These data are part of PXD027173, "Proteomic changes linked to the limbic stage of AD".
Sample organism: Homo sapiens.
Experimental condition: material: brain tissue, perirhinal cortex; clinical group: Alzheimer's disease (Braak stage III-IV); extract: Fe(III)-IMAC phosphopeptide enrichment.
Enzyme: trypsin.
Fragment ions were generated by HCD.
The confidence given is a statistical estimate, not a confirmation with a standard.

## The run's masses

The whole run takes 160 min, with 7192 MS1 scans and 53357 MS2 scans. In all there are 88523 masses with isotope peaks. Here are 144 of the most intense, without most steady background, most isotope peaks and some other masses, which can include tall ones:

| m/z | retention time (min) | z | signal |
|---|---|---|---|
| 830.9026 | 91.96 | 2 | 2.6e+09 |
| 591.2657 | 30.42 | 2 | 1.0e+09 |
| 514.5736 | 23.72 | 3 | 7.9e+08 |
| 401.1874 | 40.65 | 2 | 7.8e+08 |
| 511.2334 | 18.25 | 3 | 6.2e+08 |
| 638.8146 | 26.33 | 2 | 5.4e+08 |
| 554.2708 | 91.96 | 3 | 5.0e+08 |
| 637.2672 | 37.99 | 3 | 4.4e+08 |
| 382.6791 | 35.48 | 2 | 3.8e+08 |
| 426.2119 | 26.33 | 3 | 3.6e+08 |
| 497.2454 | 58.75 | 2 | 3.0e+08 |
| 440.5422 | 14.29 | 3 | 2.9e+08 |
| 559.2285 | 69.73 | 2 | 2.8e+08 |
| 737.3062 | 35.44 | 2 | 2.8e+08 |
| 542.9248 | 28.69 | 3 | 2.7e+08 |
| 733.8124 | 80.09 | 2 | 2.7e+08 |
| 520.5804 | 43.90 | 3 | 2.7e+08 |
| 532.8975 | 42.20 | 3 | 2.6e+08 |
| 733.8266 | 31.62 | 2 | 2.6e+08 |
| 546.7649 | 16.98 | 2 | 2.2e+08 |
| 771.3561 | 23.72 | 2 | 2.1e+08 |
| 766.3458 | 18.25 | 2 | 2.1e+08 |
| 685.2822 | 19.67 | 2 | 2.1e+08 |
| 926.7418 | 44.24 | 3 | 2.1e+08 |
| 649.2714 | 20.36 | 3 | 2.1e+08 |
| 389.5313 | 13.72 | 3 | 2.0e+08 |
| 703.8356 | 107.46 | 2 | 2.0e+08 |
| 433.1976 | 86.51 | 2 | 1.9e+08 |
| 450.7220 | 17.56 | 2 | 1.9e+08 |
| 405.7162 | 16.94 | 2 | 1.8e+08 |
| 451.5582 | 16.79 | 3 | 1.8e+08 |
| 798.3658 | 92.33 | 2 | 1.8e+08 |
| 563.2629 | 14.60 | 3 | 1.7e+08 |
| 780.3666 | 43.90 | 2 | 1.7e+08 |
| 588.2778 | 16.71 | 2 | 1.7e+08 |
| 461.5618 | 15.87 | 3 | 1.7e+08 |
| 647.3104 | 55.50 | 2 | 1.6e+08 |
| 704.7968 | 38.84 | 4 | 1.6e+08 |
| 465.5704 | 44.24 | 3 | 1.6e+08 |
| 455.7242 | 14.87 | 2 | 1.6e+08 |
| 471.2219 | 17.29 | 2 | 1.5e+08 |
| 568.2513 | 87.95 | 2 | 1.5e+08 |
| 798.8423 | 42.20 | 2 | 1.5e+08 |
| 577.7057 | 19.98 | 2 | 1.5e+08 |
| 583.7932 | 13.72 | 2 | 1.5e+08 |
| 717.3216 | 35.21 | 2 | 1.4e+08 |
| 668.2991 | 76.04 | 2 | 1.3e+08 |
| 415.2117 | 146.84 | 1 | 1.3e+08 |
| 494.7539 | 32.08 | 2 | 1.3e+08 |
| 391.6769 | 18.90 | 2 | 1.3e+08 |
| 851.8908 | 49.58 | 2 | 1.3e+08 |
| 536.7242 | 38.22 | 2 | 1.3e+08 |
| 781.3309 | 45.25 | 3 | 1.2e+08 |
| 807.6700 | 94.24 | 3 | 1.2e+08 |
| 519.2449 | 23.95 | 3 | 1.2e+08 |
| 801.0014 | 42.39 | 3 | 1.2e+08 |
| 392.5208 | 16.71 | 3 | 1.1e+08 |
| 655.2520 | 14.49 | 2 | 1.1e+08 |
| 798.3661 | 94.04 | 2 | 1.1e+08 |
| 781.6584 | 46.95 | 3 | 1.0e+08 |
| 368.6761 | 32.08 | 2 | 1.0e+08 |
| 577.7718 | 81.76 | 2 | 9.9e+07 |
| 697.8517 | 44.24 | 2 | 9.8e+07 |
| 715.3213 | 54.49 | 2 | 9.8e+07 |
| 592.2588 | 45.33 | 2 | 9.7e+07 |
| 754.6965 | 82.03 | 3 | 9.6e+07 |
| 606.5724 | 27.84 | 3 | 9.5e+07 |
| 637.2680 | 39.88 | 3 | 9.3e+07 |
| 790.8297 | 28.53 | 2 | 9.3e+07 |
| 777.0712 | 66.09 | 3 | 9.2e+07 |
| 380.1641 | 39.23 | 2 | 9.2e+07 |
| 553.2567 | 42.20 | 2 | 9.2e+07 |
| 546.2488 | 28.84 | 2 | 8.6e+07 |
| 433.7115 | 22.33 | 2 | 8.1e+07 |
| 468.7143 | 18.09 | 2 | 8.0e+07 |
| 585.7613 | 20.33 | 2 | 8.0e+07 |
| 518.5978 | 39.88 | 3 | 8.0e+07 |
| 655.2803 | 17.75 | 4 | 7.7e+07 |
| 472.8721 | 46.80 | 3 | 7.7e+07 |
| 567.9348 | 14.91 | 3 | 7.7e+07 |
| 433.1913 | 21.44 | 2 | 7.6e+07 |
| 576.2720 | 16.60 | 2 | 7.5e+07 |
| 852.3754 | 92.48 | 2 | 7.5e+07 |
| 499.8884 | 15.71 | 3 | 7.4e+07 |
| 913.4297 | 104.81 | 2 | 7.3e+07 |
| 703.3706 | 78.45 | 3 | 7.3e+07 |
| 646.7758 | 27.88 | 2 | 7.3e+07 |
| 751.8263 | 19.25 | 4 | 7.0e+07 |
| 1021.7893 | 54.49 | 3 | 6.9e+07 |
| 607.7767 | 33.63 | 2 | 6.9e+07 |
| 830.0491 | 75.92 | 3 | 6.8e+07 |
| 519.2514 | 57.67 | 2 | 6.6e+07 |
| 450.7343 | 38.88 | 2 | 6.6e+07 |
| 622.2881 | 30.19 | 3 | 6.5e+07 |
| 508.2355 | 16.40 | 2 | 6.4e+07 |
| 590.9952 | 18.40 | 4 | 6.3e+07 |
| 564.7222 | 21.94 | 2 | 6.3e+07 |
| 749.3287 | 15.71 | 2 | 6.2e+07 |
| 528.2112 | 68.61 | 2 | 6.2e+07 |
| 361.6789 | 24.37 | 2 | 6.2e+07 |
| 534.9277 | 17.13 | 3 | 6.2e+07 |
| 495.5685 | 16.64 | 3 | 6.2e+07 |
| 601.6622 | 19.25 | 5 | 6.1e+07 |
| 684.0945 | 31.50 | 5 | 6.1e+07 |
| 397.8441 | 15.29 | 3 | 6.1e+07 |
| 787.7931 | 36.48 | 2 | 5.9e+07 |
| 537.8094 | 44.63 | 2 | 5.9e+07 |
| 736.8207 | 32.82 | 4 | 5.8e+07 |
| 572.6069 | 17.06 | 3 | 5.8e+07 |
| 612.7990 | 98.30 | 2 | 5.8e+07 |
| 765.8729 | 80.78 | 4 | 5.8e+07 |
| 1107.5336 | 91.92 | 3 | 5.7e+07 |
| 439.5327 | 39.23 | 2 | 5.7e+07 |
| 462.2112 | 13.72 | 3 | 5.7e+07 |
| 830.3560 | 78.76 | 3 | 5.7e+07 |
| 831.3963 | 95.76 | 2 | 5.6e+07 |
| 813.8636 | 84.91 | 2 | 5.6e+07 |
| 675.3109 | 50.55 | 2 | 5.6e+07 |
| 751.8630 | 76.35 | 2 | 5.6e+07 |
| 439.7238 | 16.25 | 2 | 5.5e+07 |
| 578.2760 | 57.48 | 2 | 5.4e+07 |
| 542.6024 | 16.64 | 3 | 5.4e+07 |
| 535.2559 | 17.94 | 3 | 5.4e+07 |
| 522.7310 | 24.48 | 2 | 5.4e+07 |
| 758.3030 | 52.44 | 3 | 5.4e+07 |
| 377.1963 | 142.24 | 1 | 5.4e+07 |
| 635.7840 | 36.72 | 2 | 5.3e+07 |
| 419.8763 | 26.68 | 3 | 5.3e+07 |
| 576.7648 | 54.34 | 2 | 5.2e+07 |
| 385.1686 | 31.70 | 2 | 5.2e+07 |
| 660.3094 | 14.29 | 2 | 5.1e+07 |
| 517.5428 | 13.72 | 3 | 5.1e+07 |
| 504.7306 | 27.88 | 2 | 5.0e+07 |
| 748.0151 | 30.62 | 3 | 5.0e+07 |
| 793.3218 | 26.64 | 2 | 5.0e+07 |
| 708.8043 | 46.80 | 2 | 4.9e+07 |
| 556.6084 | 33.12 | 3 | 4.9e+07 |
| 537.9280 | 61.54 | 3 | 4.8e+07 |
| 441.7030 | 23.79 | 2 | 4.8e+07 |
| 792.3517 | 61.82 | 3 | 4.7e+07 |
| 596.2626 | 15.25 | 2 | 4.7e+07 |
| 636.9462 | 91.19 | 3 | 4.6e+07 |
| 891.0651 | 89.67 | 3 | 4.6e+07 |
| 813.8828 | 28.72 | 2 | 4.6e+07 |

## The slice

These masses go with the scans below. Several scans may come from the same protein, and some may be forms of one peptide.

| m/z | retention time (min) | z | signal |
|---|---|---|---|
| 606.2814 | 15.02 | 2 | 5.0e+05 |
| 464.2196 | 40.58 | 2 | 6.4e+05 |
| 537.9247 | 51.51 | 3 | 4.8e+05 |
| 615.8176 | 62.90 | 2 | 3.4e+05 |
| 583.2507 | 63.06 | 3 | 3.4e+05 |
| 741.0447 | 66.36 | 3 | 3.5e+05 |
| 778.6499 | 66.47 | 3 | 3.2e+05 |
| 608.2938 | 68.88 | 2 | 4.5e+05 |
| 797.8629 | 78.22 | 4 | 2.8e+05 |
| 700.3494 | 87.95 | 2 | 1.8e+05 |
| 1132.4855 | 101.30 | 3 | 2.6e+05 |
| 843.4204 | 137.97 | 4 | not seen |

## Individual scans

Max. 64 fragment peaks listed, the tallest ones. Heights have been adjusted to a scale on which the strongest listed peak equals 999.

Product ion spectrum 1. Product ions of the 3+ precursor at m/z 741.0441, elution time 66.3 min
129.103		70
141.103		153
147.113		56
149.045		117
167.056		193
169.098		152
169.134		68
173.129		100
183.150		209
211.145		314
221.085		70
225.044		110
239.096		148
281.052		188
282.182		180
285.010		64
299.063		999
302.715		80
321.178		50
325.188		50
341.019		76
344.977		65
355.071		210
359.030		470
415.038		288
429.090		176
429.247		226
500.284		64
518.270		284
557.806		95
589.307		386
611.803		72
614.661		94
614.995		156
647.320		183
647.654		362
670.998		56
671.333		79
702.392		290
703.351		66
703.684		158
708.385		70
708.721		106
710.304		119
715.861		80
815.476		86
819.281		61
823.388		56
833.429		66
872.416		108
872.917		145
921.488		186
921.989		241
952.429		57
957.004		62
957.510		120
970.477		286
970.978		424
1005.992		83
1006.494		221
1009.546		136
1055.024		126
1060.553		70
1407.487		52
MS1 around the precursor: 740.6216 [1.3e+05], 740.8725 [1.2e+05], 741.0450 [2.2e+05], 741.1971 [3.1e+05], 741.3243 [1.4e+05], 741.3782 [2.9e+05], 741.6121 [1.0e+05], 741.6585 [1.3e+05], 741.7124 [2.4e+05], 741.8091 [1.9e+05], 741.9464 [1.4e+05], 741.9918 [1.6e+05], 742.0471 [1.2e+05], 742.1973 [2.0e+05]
ID: LPAPVAQRPDS(ph)PGGGLQAPGQK, probability 0.90
Protein: Intracellular hyaluronan-binding protein 4 (HABP4, Q5JVS0)
Annotation: 129.103 [y1-H2O], 147.113 [y1], 183.150 [a2], 211.145 [b2], 282.182 [b3], 429.247 [y4], 500.284 [y5], 557.806 [b11-H3PO4(2+)], 647.320 [y19(3+)], 647.654 [y19(3+) isotope], 670.998 [y20(3+)], 671.333 [y20(3+) isotope], 703.351 [y21(3+)], 703.684 [y21(3+) isotope], 708.385 [precursor-H3PO4(3+)], 708.721 [precursor-H3PO4(3+) isotope], 872.416 [y17(2+)], 872.917 [y17(2+) isotope], 921.488 [y19-H3PO4(2+)], 921.989 [y19-H3PO4(2+) isotope], 957.004 [y20-H3PO4(2+)], 957.510 [y20-H3PO4(2+) isotope], 970.477 [y19(2+)], 970.978 [y19(2+) isotope], 1005.992 [y20(2+)], 1009.546 [y11]

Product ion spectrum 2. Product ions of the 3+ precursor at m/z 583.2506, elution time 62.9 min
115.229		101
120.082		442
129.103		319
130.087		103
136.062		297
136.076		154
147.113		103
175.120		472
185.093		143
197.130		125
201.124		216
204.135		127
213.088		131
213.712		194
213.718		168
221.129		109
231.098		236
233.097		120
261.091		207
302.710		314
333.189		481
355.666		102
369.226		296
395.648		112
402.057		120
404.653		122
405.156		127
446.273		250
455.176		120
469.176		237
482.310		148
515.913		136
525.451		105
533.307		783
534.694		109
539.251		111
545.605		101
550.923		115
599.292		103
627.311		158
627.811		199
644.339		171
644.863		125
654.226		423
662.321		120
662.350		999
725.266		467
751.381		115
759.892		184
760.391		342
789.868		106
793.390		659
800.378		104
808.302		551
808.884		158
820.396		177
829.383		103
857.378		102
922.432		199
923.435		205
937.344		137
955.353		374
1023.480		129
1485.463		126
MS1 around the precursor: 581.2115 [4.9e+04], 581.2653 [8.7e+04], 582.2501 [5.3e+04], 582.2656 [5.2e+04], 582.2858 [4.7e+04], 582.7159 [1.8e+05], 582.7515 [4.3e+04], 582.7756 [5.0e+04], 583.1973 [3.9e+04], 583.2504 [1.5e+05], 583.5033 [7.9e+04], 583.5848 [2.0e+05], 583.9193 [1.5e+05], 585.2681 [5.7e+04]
ID: RGSS(ph)DAATEMESLSAR, probability 0.55; RGS(ph)SDAATEMESLSAR, probability 0.45
The site of the modification is ambiguous.
Protein: Protein unc-80 homolog (UNC80, Q8N2C7)
Annotation (best match): 175.120 [y1], 201.124 [SL internal], 213.088 [TE-H2O internal], 231.098 [TE internal], 233.097 [EM-CO internal], 261.091 [EM internal], 333.189 [y3], 404.653 [b8-H2O(2+)], 405.156 [b8-H2O(2+) isotope], 446.273 [y4], 469.176 [b9-H2O(2+)], 533.307 [y5], 534.694 [b10-H2O(2+)], 539.251 [y10-NH3(2+)], 644.339 [y6-H2O], 654.226 [b6], 662.350 [y6], 725.266 [b7], 793.390 [y7], 808.302 [b8-H2O], 857.378 [b9-H3PO4], 922.432 [y8], 923.435 [y8 isotope], 937.344 [b9-H2O], 955.353 [b9], 1023.480 [y9]

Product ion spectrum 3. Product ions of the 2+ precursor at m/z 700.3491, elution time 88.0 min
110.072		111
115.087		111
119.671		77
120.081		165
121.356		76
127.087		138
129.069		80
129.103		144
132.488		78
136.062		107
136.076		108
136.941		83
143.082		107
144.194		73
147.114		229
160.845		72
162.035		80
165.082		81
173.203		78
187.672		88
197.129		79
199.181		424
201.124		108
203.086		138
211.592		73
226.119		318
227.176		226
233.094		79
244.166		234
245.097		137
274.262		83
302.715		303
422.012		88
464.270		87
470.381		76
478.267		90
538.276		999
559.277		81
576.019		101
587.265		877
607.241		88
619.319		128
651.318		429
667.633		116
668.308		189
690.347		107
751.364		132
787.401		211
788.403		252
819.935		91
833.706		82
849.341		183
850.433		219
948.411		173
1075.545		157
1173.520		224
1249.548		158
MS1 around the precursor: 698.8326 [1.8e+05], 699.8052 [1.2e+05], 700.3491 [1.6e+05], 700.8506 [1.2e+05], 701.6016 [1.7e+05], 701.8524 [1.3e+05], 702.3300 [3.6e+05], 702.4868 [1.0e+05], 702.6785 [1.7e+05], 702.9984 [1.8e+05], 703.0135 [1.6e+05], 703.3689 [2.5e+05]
ID: LLPQVDTT(ph)GTFK, probability 0.35; LLPQVDT(ph)TGTFK, probability 0.30; LLPQVDTTGT(ph)FK, probability 0.25
The site of the modification is ambiguous.
Protein: Long-chain fatty acid transport protein 1 (SLC27A1, Q6PCB7)
Annotation (best match): 120.081 [F immonium], 129.103 [y1-H2O], 147.114 [y1], 199.181 [a2], 226.119 [PQ internal], 227.176 [b2], 538.276 [y10-H3PO4(2+)], 587.265 [y10(2+)], 751.364 [y7-H3PO4], 849.341 [y7], 850.433 [y8-H3PO4], 948.411 [y8], 1075.545 [y10-H3PO4], 1173.520 [y10]

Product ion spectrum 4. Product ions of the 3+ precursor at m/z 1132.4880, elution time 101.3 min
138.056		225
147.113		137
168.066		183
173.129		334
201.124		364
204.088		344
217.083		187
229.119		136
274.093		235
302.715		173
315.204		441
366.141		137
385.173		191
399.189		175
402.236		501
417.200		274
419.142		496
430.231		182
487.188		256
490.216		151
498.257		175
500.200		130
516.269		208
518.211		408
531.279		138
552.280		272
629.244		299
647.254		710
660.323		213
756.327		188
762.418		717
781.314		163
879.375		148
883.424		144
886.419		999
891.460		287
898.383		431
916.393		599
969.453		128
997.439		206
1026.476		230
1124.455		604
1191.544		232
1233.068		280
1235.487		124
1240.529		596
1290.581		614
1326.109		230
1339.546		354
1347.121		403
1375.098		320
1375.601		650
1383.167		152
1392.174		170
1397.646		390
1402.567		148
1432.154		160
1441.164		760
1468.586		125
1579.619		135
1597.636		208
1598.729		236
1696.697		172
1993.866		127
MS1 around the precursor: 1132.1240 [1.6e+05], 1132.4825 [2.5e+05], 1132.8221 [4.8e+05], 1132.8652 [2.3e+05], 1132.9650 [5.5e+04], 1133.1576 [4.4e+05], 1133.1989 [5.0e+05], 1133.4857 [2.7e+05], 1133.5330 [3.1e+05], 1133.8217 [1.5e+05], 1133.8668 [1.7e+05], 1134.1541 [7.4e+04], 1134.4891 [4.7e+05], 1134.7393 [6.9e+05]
ID: DTSDVEPTAPMEEPTVVEESQGT(ph)PEEESPAK, probability 0.99
Protein: Intracellular hyaluronan-binding protein 4 (HABP4, Q5JVS0)
Annotation: 147.113 [y1], 201.124 [y2-NH3], 217.083 [b2], 229.119 [VE internal], 315.204 [y3], 385.173 [ESPA internal], 399.189 [EPTA internal], 402.236 [y4], 419.142 [b4], 487.188 [PMEE internal], 490.216 [a5], 500.200 [b5-H2O], 518.211 [b5], 531.279 [y5], 629.244 [b6-H2O], 647.254 [b6], 660.323 [y6], 886.419 [y8], 898.383 [y16(2+)], 916.393 [b9], 969.453 [y9-H3PO4], 997.439 [y18(2+)], 1026.476 [y10-H3PO4], 1124.455 [y10], 1191.544 [y22-H3PO4(2+)], 1235.487 [y11-NH3], 1240.529 [y22(2+)], 1326.109 [y25-H3PO4(2+)], 1339.546 [y12], 1375.098 [y25(2+)], 1375.601 [y25(2+) isotope], 1402.567 [b13], 1468.586 [y13], 1579.619 [y14-H2O], 1597.636 [y14], 1598.729 [y15-H3PO4], 1696.697 [y15], 1993.866 [y18]

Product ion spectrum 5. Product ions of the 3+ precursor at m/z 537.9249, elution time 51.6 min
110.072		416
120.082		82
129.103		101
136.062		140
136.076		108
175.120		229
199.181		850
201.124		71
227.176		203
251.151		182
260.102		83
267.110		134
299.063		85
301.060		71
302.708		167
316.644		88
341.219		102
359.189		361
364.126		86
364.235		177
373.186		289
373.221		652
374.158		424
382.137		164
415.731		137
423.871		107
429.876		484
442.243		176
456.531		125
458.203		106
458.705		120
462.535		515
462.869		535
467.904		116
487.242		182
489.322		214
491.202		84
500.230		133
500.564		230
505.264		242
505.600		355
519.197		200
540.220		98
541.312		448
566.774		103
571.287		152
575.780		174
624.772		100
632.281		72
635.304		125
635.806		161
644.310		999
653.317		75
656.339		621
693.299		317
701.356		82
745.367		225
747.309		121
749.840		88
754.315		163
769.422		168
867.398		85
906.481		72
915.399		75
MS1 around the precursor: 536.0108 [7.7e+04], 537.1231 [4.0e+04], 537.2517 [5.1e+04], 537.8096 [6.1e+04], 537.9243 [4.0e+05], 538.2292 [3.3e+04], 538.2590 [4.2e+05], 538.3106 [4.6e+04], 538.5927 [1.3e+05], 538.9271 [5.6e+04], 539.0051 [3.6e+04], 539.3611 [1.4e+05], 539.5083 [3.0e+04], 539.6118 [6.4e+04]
ID: LLHEDHLDVS(ph)PTR, probability 0.99
Protein: Protein unc-80 homolog (UNC80, Q8N2C7)
Annotation: 110.072 [H immonium], 175.120 [y1], 199.181 [a2], 227.176 [b2], 251.151 [LH internal], 267.110 [HE internal], 364.126 [VS(ph)P internal], 364.235 [b3], 373.186 [b6(2+)], 373.221 [y3], 382.137 [HED internal], 442.243 [y4-H3PO4], 462.535 [y11(3+)], 462.869 [y11(3+) isotope], 487.242 [b8(2+)], 500.230 [y12(3+)], 500.564 [y12(3+) isotope], 505.264 [precursor-H3PO4(3+)], 505.600 [precursor-H3PO4(3+) isotope], 519.197 [HEDH internal], 540.220 [y4], 541.312 [y5-H3PO4], 571.287 [b10-H3PO4(2+)], 575.780 [y10-H3PO4(2+)], 624.772 [y10(2+)], 644.310 [y11-H3PO4(2+)], 656.339 [y6-H3PO4], 693.299 [y11(2+)], 745.367 [b6], 749.840 [y12(2+)], 754.315 [y6], 769.422 [y7-H3PO4], 867.398 [y7], 906.481 [y8-H3PO4]

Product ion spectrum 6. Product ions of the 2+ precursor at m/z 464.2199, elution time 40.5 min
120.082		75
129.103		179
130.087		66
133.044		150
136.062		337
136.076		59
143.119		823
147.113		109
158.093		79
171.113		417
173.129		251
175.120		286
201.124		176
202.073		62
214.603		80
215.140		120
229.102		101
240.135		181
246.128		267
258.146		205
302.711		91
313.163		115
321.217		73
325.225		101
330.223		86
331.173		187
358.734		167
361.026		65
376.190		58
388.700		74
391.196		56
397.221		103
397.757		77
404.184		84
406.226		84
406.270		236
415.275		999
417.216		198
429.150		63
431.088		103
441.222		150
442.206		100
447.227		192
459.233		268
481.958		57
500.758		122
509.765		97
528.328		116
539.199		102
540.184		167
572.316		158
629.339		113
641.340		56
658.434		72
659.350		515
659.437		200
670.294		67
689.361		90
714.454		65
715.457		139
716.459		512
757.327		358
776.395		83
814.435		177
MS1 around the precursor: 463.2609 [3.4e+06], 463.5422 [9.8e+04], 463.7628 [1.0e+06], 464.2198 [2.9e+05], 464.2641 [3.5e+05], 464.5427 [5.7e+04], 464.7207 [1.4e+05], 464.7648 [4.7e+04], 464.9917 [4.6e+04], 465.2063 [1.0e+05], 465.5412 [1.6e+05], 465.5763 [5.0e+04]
ID: GLSLQSS(ph)R, probability 0.70; GLSLQS(ph)SR, probability 0.25
The site of the modification is ambiguous.
Protein: Fasciculation and elongation protein zeta-1 (FEZ1, Q99689)
Annotation (best match): 143.119 [a2], 158.093 [y1-NH3], 171.113 [b2], 175.120 [y1], 240.135 [b3-H2O], 258.146 [b3], 331.173 [y3-H3PO4], 429.150 [y3], 459.233 [y4-H3PO4], 539.199 [y4-H2O], 540.184 [y4-NH3], 572.316 [y5-H3PO4], 659.350 [y6-H3PO4], 670.294 [y5], 757.327 [y6]

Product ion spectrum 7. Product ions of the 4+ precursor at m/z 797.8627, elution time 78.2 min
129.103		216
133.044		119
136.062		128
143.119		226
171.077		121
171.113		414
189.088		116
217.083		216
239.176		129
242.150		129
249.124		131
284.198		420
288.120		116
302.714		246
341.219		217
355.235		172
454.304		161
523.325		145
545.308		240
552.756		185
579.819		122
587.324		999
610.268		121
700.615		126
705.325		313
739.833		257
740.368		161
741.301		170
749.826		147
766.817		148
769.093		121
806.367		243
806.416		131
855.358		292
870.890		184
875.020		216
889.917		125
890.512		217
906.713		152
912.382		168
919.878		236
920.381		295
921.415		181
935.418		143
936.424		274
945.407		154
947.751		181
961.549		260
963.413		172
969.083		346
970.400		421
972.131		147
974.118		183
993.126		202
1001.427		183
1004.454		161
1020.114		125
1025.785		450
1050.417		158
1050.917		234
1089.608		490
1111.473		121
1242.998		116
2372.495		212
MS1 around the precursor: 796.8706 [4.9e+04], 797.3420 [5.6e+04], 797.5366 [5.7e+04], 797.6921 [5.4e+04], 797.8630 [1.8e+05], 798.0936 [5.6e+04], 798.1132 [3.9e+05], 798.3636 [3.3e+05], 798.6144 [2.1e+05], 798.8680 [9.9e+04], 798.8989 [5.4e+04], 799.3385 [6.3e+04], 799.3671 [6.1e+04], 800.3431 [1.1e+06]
ID: LGLAVIHGEAQC(cam)TELDM(ox)DDGRHS(ph)PPM(ox)VK, probability 0.99
Protein: Phosphoribosyl pyrophosphate synthase-associated protein 1 (PRPSAP1, Q14558)
Annotation: 129.103 [y1-H2O], 133.044 [C(cam) immonium], 143.119 [a2], 171.113 [b2], 242.150 [GLA internal], 284.198 [b3], 341.219 [GLAV internal], 355.235 [b4], 454.304 [b5], 523.325 [y5-CH4SO], 545.308 [b11(2+)], 552.756 [y9(2+)], 587.324 [y5], 610.268 [y10(2+)], 700.615 [y17(3+)], 740.368 [b14(2+)], 741.301 [y12(2+)], 749.826 [y13-H3PO4(2+)], 806.367 [y14-H3PO4(2+)], 855.358 [y14(2+)], 870.890 [y15-H3PO4(2+)], 890.512 [b9], 912.382 [y23(3+)], 919.878 [y15(2+)], 920.381 [y15(2+) isotope], 921.415 [y16-H3PO4(2+)], 945.407 [y24(3+)], 961.549 [b10], 969.083 [y25(3+)], 970.400 [y16(2+)], 1001.427 [y17-H3PO4(2+)], 1025.785 [y27(3+)], 1050.417 [y17(2+)], 1050.917 [y17(2+) isotope], 1089.608 [b11], 1242.998 [y21(2+)]

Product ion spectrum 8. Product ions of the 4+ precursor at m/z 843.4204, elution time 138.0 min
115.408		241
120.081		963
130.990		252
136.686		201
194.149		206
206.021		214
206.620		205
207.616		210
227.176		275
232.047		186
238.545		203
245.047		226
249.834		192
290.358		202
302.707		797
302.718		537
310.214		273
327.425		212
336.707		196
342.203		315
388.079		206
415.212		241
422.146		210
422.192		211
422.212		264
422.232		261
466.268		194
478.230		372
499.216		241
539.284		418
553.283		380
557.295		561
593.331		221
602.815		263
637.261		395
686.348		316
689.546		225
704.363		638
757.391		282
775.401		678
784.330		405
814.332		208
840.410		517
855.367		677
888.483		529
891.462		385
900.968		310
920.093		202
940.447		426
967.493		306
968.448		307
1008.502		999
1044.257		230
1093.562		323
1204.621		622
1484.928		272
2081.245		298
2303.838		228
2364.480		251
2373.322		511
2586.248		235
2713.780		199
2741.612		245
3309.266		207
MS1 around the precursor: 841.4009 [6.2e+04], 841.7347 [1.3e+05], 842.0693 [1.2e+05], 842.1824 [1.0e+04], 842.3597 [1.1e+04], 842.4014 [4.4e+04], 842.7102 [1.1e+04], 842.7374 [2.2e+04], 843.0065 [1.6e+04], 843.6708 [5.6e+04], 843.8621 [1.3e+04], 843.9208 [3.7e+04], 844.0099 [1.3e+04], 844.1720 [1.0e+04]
ID: ILDPNTGEPAPVLSSPPPADVSTFLAFPS(ph)PEK, probability 0.80; ILDPNTGEPAPVLSSPPPADVS(ph)TFLAFPSPEK, probability 0.10
The site of the modification is ambiguous.
Protein: Ran GTPase-activating protein 1 (RANGAP1, P46060)
Annotation (best match): 120.081 [F immonium], 227.176 [b2], 310.214 [PVL internal], 342.203 [b3], 478.230 [PPPAD internal], 499.216 [PNTGE internal], 539.284 [y5-H3PO4], 637.261 [y5], 686.348 [y6-H3PO4], 757.391 [y7-H3PO4], 784.330 [y6], 840.410 [b8], 855.367 [y7], 891.462 [y17-H3PO4(2+)], 940.447 [y17(2+)], 968.448 [y8], 1008.502 [b10], 1204.621 [b12]

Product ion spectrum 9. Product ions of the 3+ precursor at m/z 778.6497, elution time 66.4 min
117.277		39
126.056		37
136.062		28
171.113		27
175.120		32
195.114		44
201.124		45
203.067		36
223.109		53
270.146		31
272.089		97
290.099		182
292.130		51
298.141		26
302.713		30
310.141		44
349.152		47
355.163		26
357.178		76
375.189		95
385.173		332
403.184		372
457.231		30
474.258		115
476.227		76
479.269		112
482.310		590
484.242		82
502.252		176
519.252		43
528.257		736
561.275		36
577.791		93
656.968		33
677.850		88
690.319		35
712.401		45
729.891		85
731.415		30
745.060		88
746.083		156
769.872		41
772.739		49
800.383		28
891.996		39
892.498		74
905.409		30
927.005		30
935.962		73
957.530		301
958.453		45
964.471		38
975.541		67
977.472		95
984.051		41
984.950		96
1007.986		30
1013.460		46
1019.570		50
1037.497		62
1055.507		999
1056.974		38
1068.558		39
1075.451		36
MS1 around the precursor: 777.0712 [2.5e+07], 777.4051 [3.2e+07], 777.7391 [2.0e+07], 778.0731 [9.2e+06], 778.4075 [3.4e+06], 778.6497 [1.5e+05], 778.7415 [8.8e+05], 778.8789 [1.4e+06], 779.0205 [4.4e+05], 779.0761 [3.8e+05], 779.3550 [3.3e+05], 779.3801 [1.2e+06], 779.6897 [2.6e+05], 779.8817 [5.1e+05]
ID: SLDGLSEAC(cam)GGAGSS(ph)GSAESGAGGGR, probability 0.25; SLDGLSEAC(cam)GGAGS(ph)SGSAESGAGGGR, probability 0.15; SLDGLSEAC(cam)GGAGSSGS(ph)AESGAGGGR, probability 0.05; SLDGLS(ph)EAC(cam)GGAGSSGSAESGAGGGR, probability 0.05
The site of the modification is ambiguous.
Protein: BLOC-1-related complex subunit 6 (BORCS6, Q96GS4), if the peptide is right
Annotation (best match): 175.120 [y1], 201.124 [b2], 298.141 [b3-H2O], 355.163 [b4-H2O], 561.275 [y7], 690.319 [y8], 905.409 [y11]

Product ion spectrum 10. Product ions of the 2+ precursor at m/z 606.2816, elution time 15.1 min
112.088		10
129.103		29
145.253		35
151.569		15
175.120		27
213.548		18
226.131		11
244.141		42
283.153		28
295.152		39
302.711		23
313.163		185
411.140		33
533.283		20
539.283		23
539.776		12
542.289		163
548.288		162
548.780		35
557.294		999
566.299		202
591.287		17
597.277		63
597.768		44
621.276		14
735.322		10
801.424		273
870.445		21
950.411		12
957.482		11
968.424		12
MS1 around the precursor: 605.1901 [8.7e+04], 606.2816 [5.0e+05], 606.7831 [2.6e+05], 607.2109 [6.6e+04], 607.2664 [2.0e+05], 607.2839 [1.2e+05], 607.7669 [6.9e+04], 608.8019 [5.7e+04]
ID: RSS(ph)PINSQSR, probability 0.99
Protein: Protein unc-80 homolog (UNC80, Q8N2C7)
Annotation: 112.088 [R-NH3 immonium], 175.120 [y1], 226.131 [b2-H2O], 244.141 [b2], 313.163 [b3-H3PO4], 411.140 [b3], 557.294 [precursor-H3PO4(2+)], 591.287 [y5], 597.277 [precursor-H2O(2+)], 597.768 [precursor-NH3(2+)], 621.276 [b5], 735.322 [b6], 801.424 [y7], 870.445 [y8-H3PO4], 950.411 [b8], 957.482 [y9-H3PO4], 968.424 [y8]

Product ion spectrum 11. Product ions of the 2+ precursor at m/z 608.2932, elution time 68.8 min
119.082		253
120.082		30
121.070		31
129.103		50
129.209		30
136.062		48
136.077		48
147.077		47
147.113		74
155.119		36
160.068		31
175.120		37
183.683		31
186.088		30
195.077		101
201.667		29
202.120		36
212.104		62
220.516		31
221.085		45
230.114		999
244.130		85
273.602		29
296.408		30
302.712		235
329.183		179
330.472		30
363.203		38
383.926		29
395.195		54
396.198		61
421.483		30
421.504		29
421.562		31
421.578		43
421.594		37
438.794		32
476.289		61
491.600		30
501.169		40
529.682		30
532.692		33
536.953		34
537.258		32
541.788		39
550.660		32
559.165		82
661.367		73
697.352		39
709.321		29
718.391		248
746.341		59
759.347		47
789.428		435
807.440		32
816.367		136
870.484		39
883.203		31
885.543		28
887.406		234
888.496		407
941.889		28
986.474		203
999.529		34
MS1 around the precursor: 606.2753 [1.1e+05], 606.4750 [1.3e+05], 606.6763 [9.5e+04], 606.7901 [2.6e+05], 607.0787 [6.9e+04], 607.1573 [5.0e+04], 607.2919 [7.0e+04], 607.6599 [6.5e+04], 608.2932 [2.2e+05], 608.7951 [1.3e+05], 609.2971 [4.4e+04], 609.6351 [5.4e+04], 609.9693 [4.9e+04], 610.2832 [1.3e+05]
ID: TQVAGGQLS(ph)FK, probability 0.99
Protein: Ran GTPase-activating protein 1 (RANGAP1, P46060)
Annotation: 120.082 [F immonium], 129.103 [y1-H2O], 147.113 [y1], 186.088 [GQ internal], 202.120 [a2], 212.104 [b2-H2O], 230.114 [b2], 329.183 [b3], 363.203 [y3-H3PO4], 476.289 [y4-H3PO4], 661.367 [y6-H3PO4], 718.391 [y7-H3PO4], 759.347 [y6], 789.428 [y8-H3PO4], 816.367 [y7], 887.406 [y8], 888.496 [y9-H3PO4], 986.474 [y9]

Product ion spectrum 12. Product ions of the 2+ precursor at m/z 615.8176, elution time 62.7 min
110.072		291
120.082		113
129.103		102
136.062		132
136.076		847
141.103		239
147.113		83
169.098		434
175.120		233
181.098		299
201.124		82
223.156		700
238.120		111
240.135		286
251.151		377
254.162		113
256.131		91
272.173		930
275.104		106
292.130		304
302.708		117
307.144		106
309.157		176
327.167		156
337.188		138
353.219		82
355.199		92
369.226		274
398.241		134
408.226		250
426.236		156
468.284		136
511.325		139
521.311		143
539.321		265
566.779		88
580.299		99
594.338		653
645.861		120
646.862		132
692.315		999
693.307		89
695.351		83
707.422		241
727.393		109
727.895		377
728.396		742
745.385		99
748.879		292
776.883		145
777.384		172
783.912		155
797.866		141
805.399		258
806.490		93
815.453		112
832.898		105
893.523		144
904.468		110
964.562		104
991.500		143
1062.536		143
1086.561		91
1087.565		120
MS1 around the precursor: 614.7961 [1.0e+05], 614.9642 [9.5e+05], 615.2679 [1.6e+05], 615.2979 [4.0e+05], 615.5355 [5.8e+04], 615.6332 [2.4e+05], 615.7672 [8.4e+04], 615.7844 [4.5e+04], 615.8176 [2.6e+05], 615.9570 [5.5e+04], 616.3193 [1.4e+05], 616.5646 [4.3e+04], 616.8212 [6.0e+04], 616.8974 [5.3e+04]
ID: APASVLPAAT(ph)PR, probability 0.99
Protein: cAMP-dependent protein kinase type II-alpha regulatory subunit (PRKAR2A, P13861)
Annotation: 141.103 [a2], 169.098 [b2], 175.120 [y1], 238.120 [PAS-H2O internal], 240.135 [b3], 254.162 [y2-H2O], 256.131 [PAS internal], 272.173 [y2], 309.157 [b4-H2O], 327.167 [b4], 353.219 [LPAA internal], 355.199 [PASV internal], 398.241 [a5], 408.226 [b5-H2O], 426.236 [b5], 468.284 [PASVL internal], 511.325 [a6], 521.311 [b6-H2O], 539.321 [b6], 580.299 [y11(2+)], 594.338 [y6-H3PO4], 692.315 [y6], 805.399 [y7], 806.490 [y8-H3PO4], 893.523 [y9-H3PO4], 904.468 [y8], 964.562 [y10-H3PO4], 991.500 [y9], 1062.536 [y10]

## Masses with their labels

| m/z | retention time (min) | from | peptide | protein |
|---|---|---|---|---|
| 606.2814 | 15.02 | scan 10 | RSS(ph)PINSQSR | UNC80 |
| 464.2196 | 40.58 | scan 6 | GLSLQSS(ph)R (site uncertain) | FEZ1 |
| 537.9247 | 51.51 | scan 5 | LLHEDHLDVS(ph)PTR | UNC80 |
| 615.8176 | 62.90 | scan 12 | APASVLPAAT(ph)PR | PRKAR2A |
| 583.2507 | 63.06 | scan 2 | RGSS(ph)DAATEMESLSAR (site uncertain) | UNC80 |
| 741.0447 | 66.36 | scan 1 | LPAPVAQRPDS(ph)PGGGLQAPGQK | HABP4 |
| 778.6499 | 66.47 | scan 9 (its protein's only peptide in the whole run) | SLDGLSEAC(cam)GGAGSS(ph)GSAESGAGGGR (only a guess) | BORCS6, if the peptide is right (rests on one peptide) |
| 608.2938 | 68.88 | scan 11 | TQVAGGQLS(ph)FK | RANGAP1 |
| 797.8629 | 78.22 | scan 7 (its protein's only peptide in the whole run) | LGLAVIHGEAQC(cam)TELDM(ox)DDGRHS(ph)PPM(ox)VK | PRPSAP1 (rests on one peptide) |
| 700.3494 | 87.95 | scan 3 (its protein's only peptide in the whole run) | LLPQVDTT(ph)GTFK (site uncertain) | SLC27A1 (rests on one peptide) |
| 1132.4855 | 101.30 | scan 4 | DTSDVEPTAPMEEPTVVEESQGT(ph)PEEESPAK | HABP4 |
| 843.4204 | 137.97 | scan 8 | ILDPNTGEPAPVLSSPPPADVSTFLAFPS(ph)PEK (site uncertain) | RANGAP1 |

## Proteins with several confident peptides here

- Scans 1 and 4: 2 peptides of Intracellular hyaluronan-binding protein 4 (HABP4, Q5JVS0). These scans cover residues 98-119 and 246-276 of its 413 residues.
- Scans 2, 5 and 10: 3 peptides of Protein unc-80 homolog (UNC80, Q8N2C7). These scans cover residues 244-253, 477-489 and 523-538 of its 3258 residues.
- Scans 8 and 11: 2 peptides of Ran GTPase-activating protein 1 (RANGAP1, P46060). These scans cover residues 16-26 and 414-445 of its 587 residues.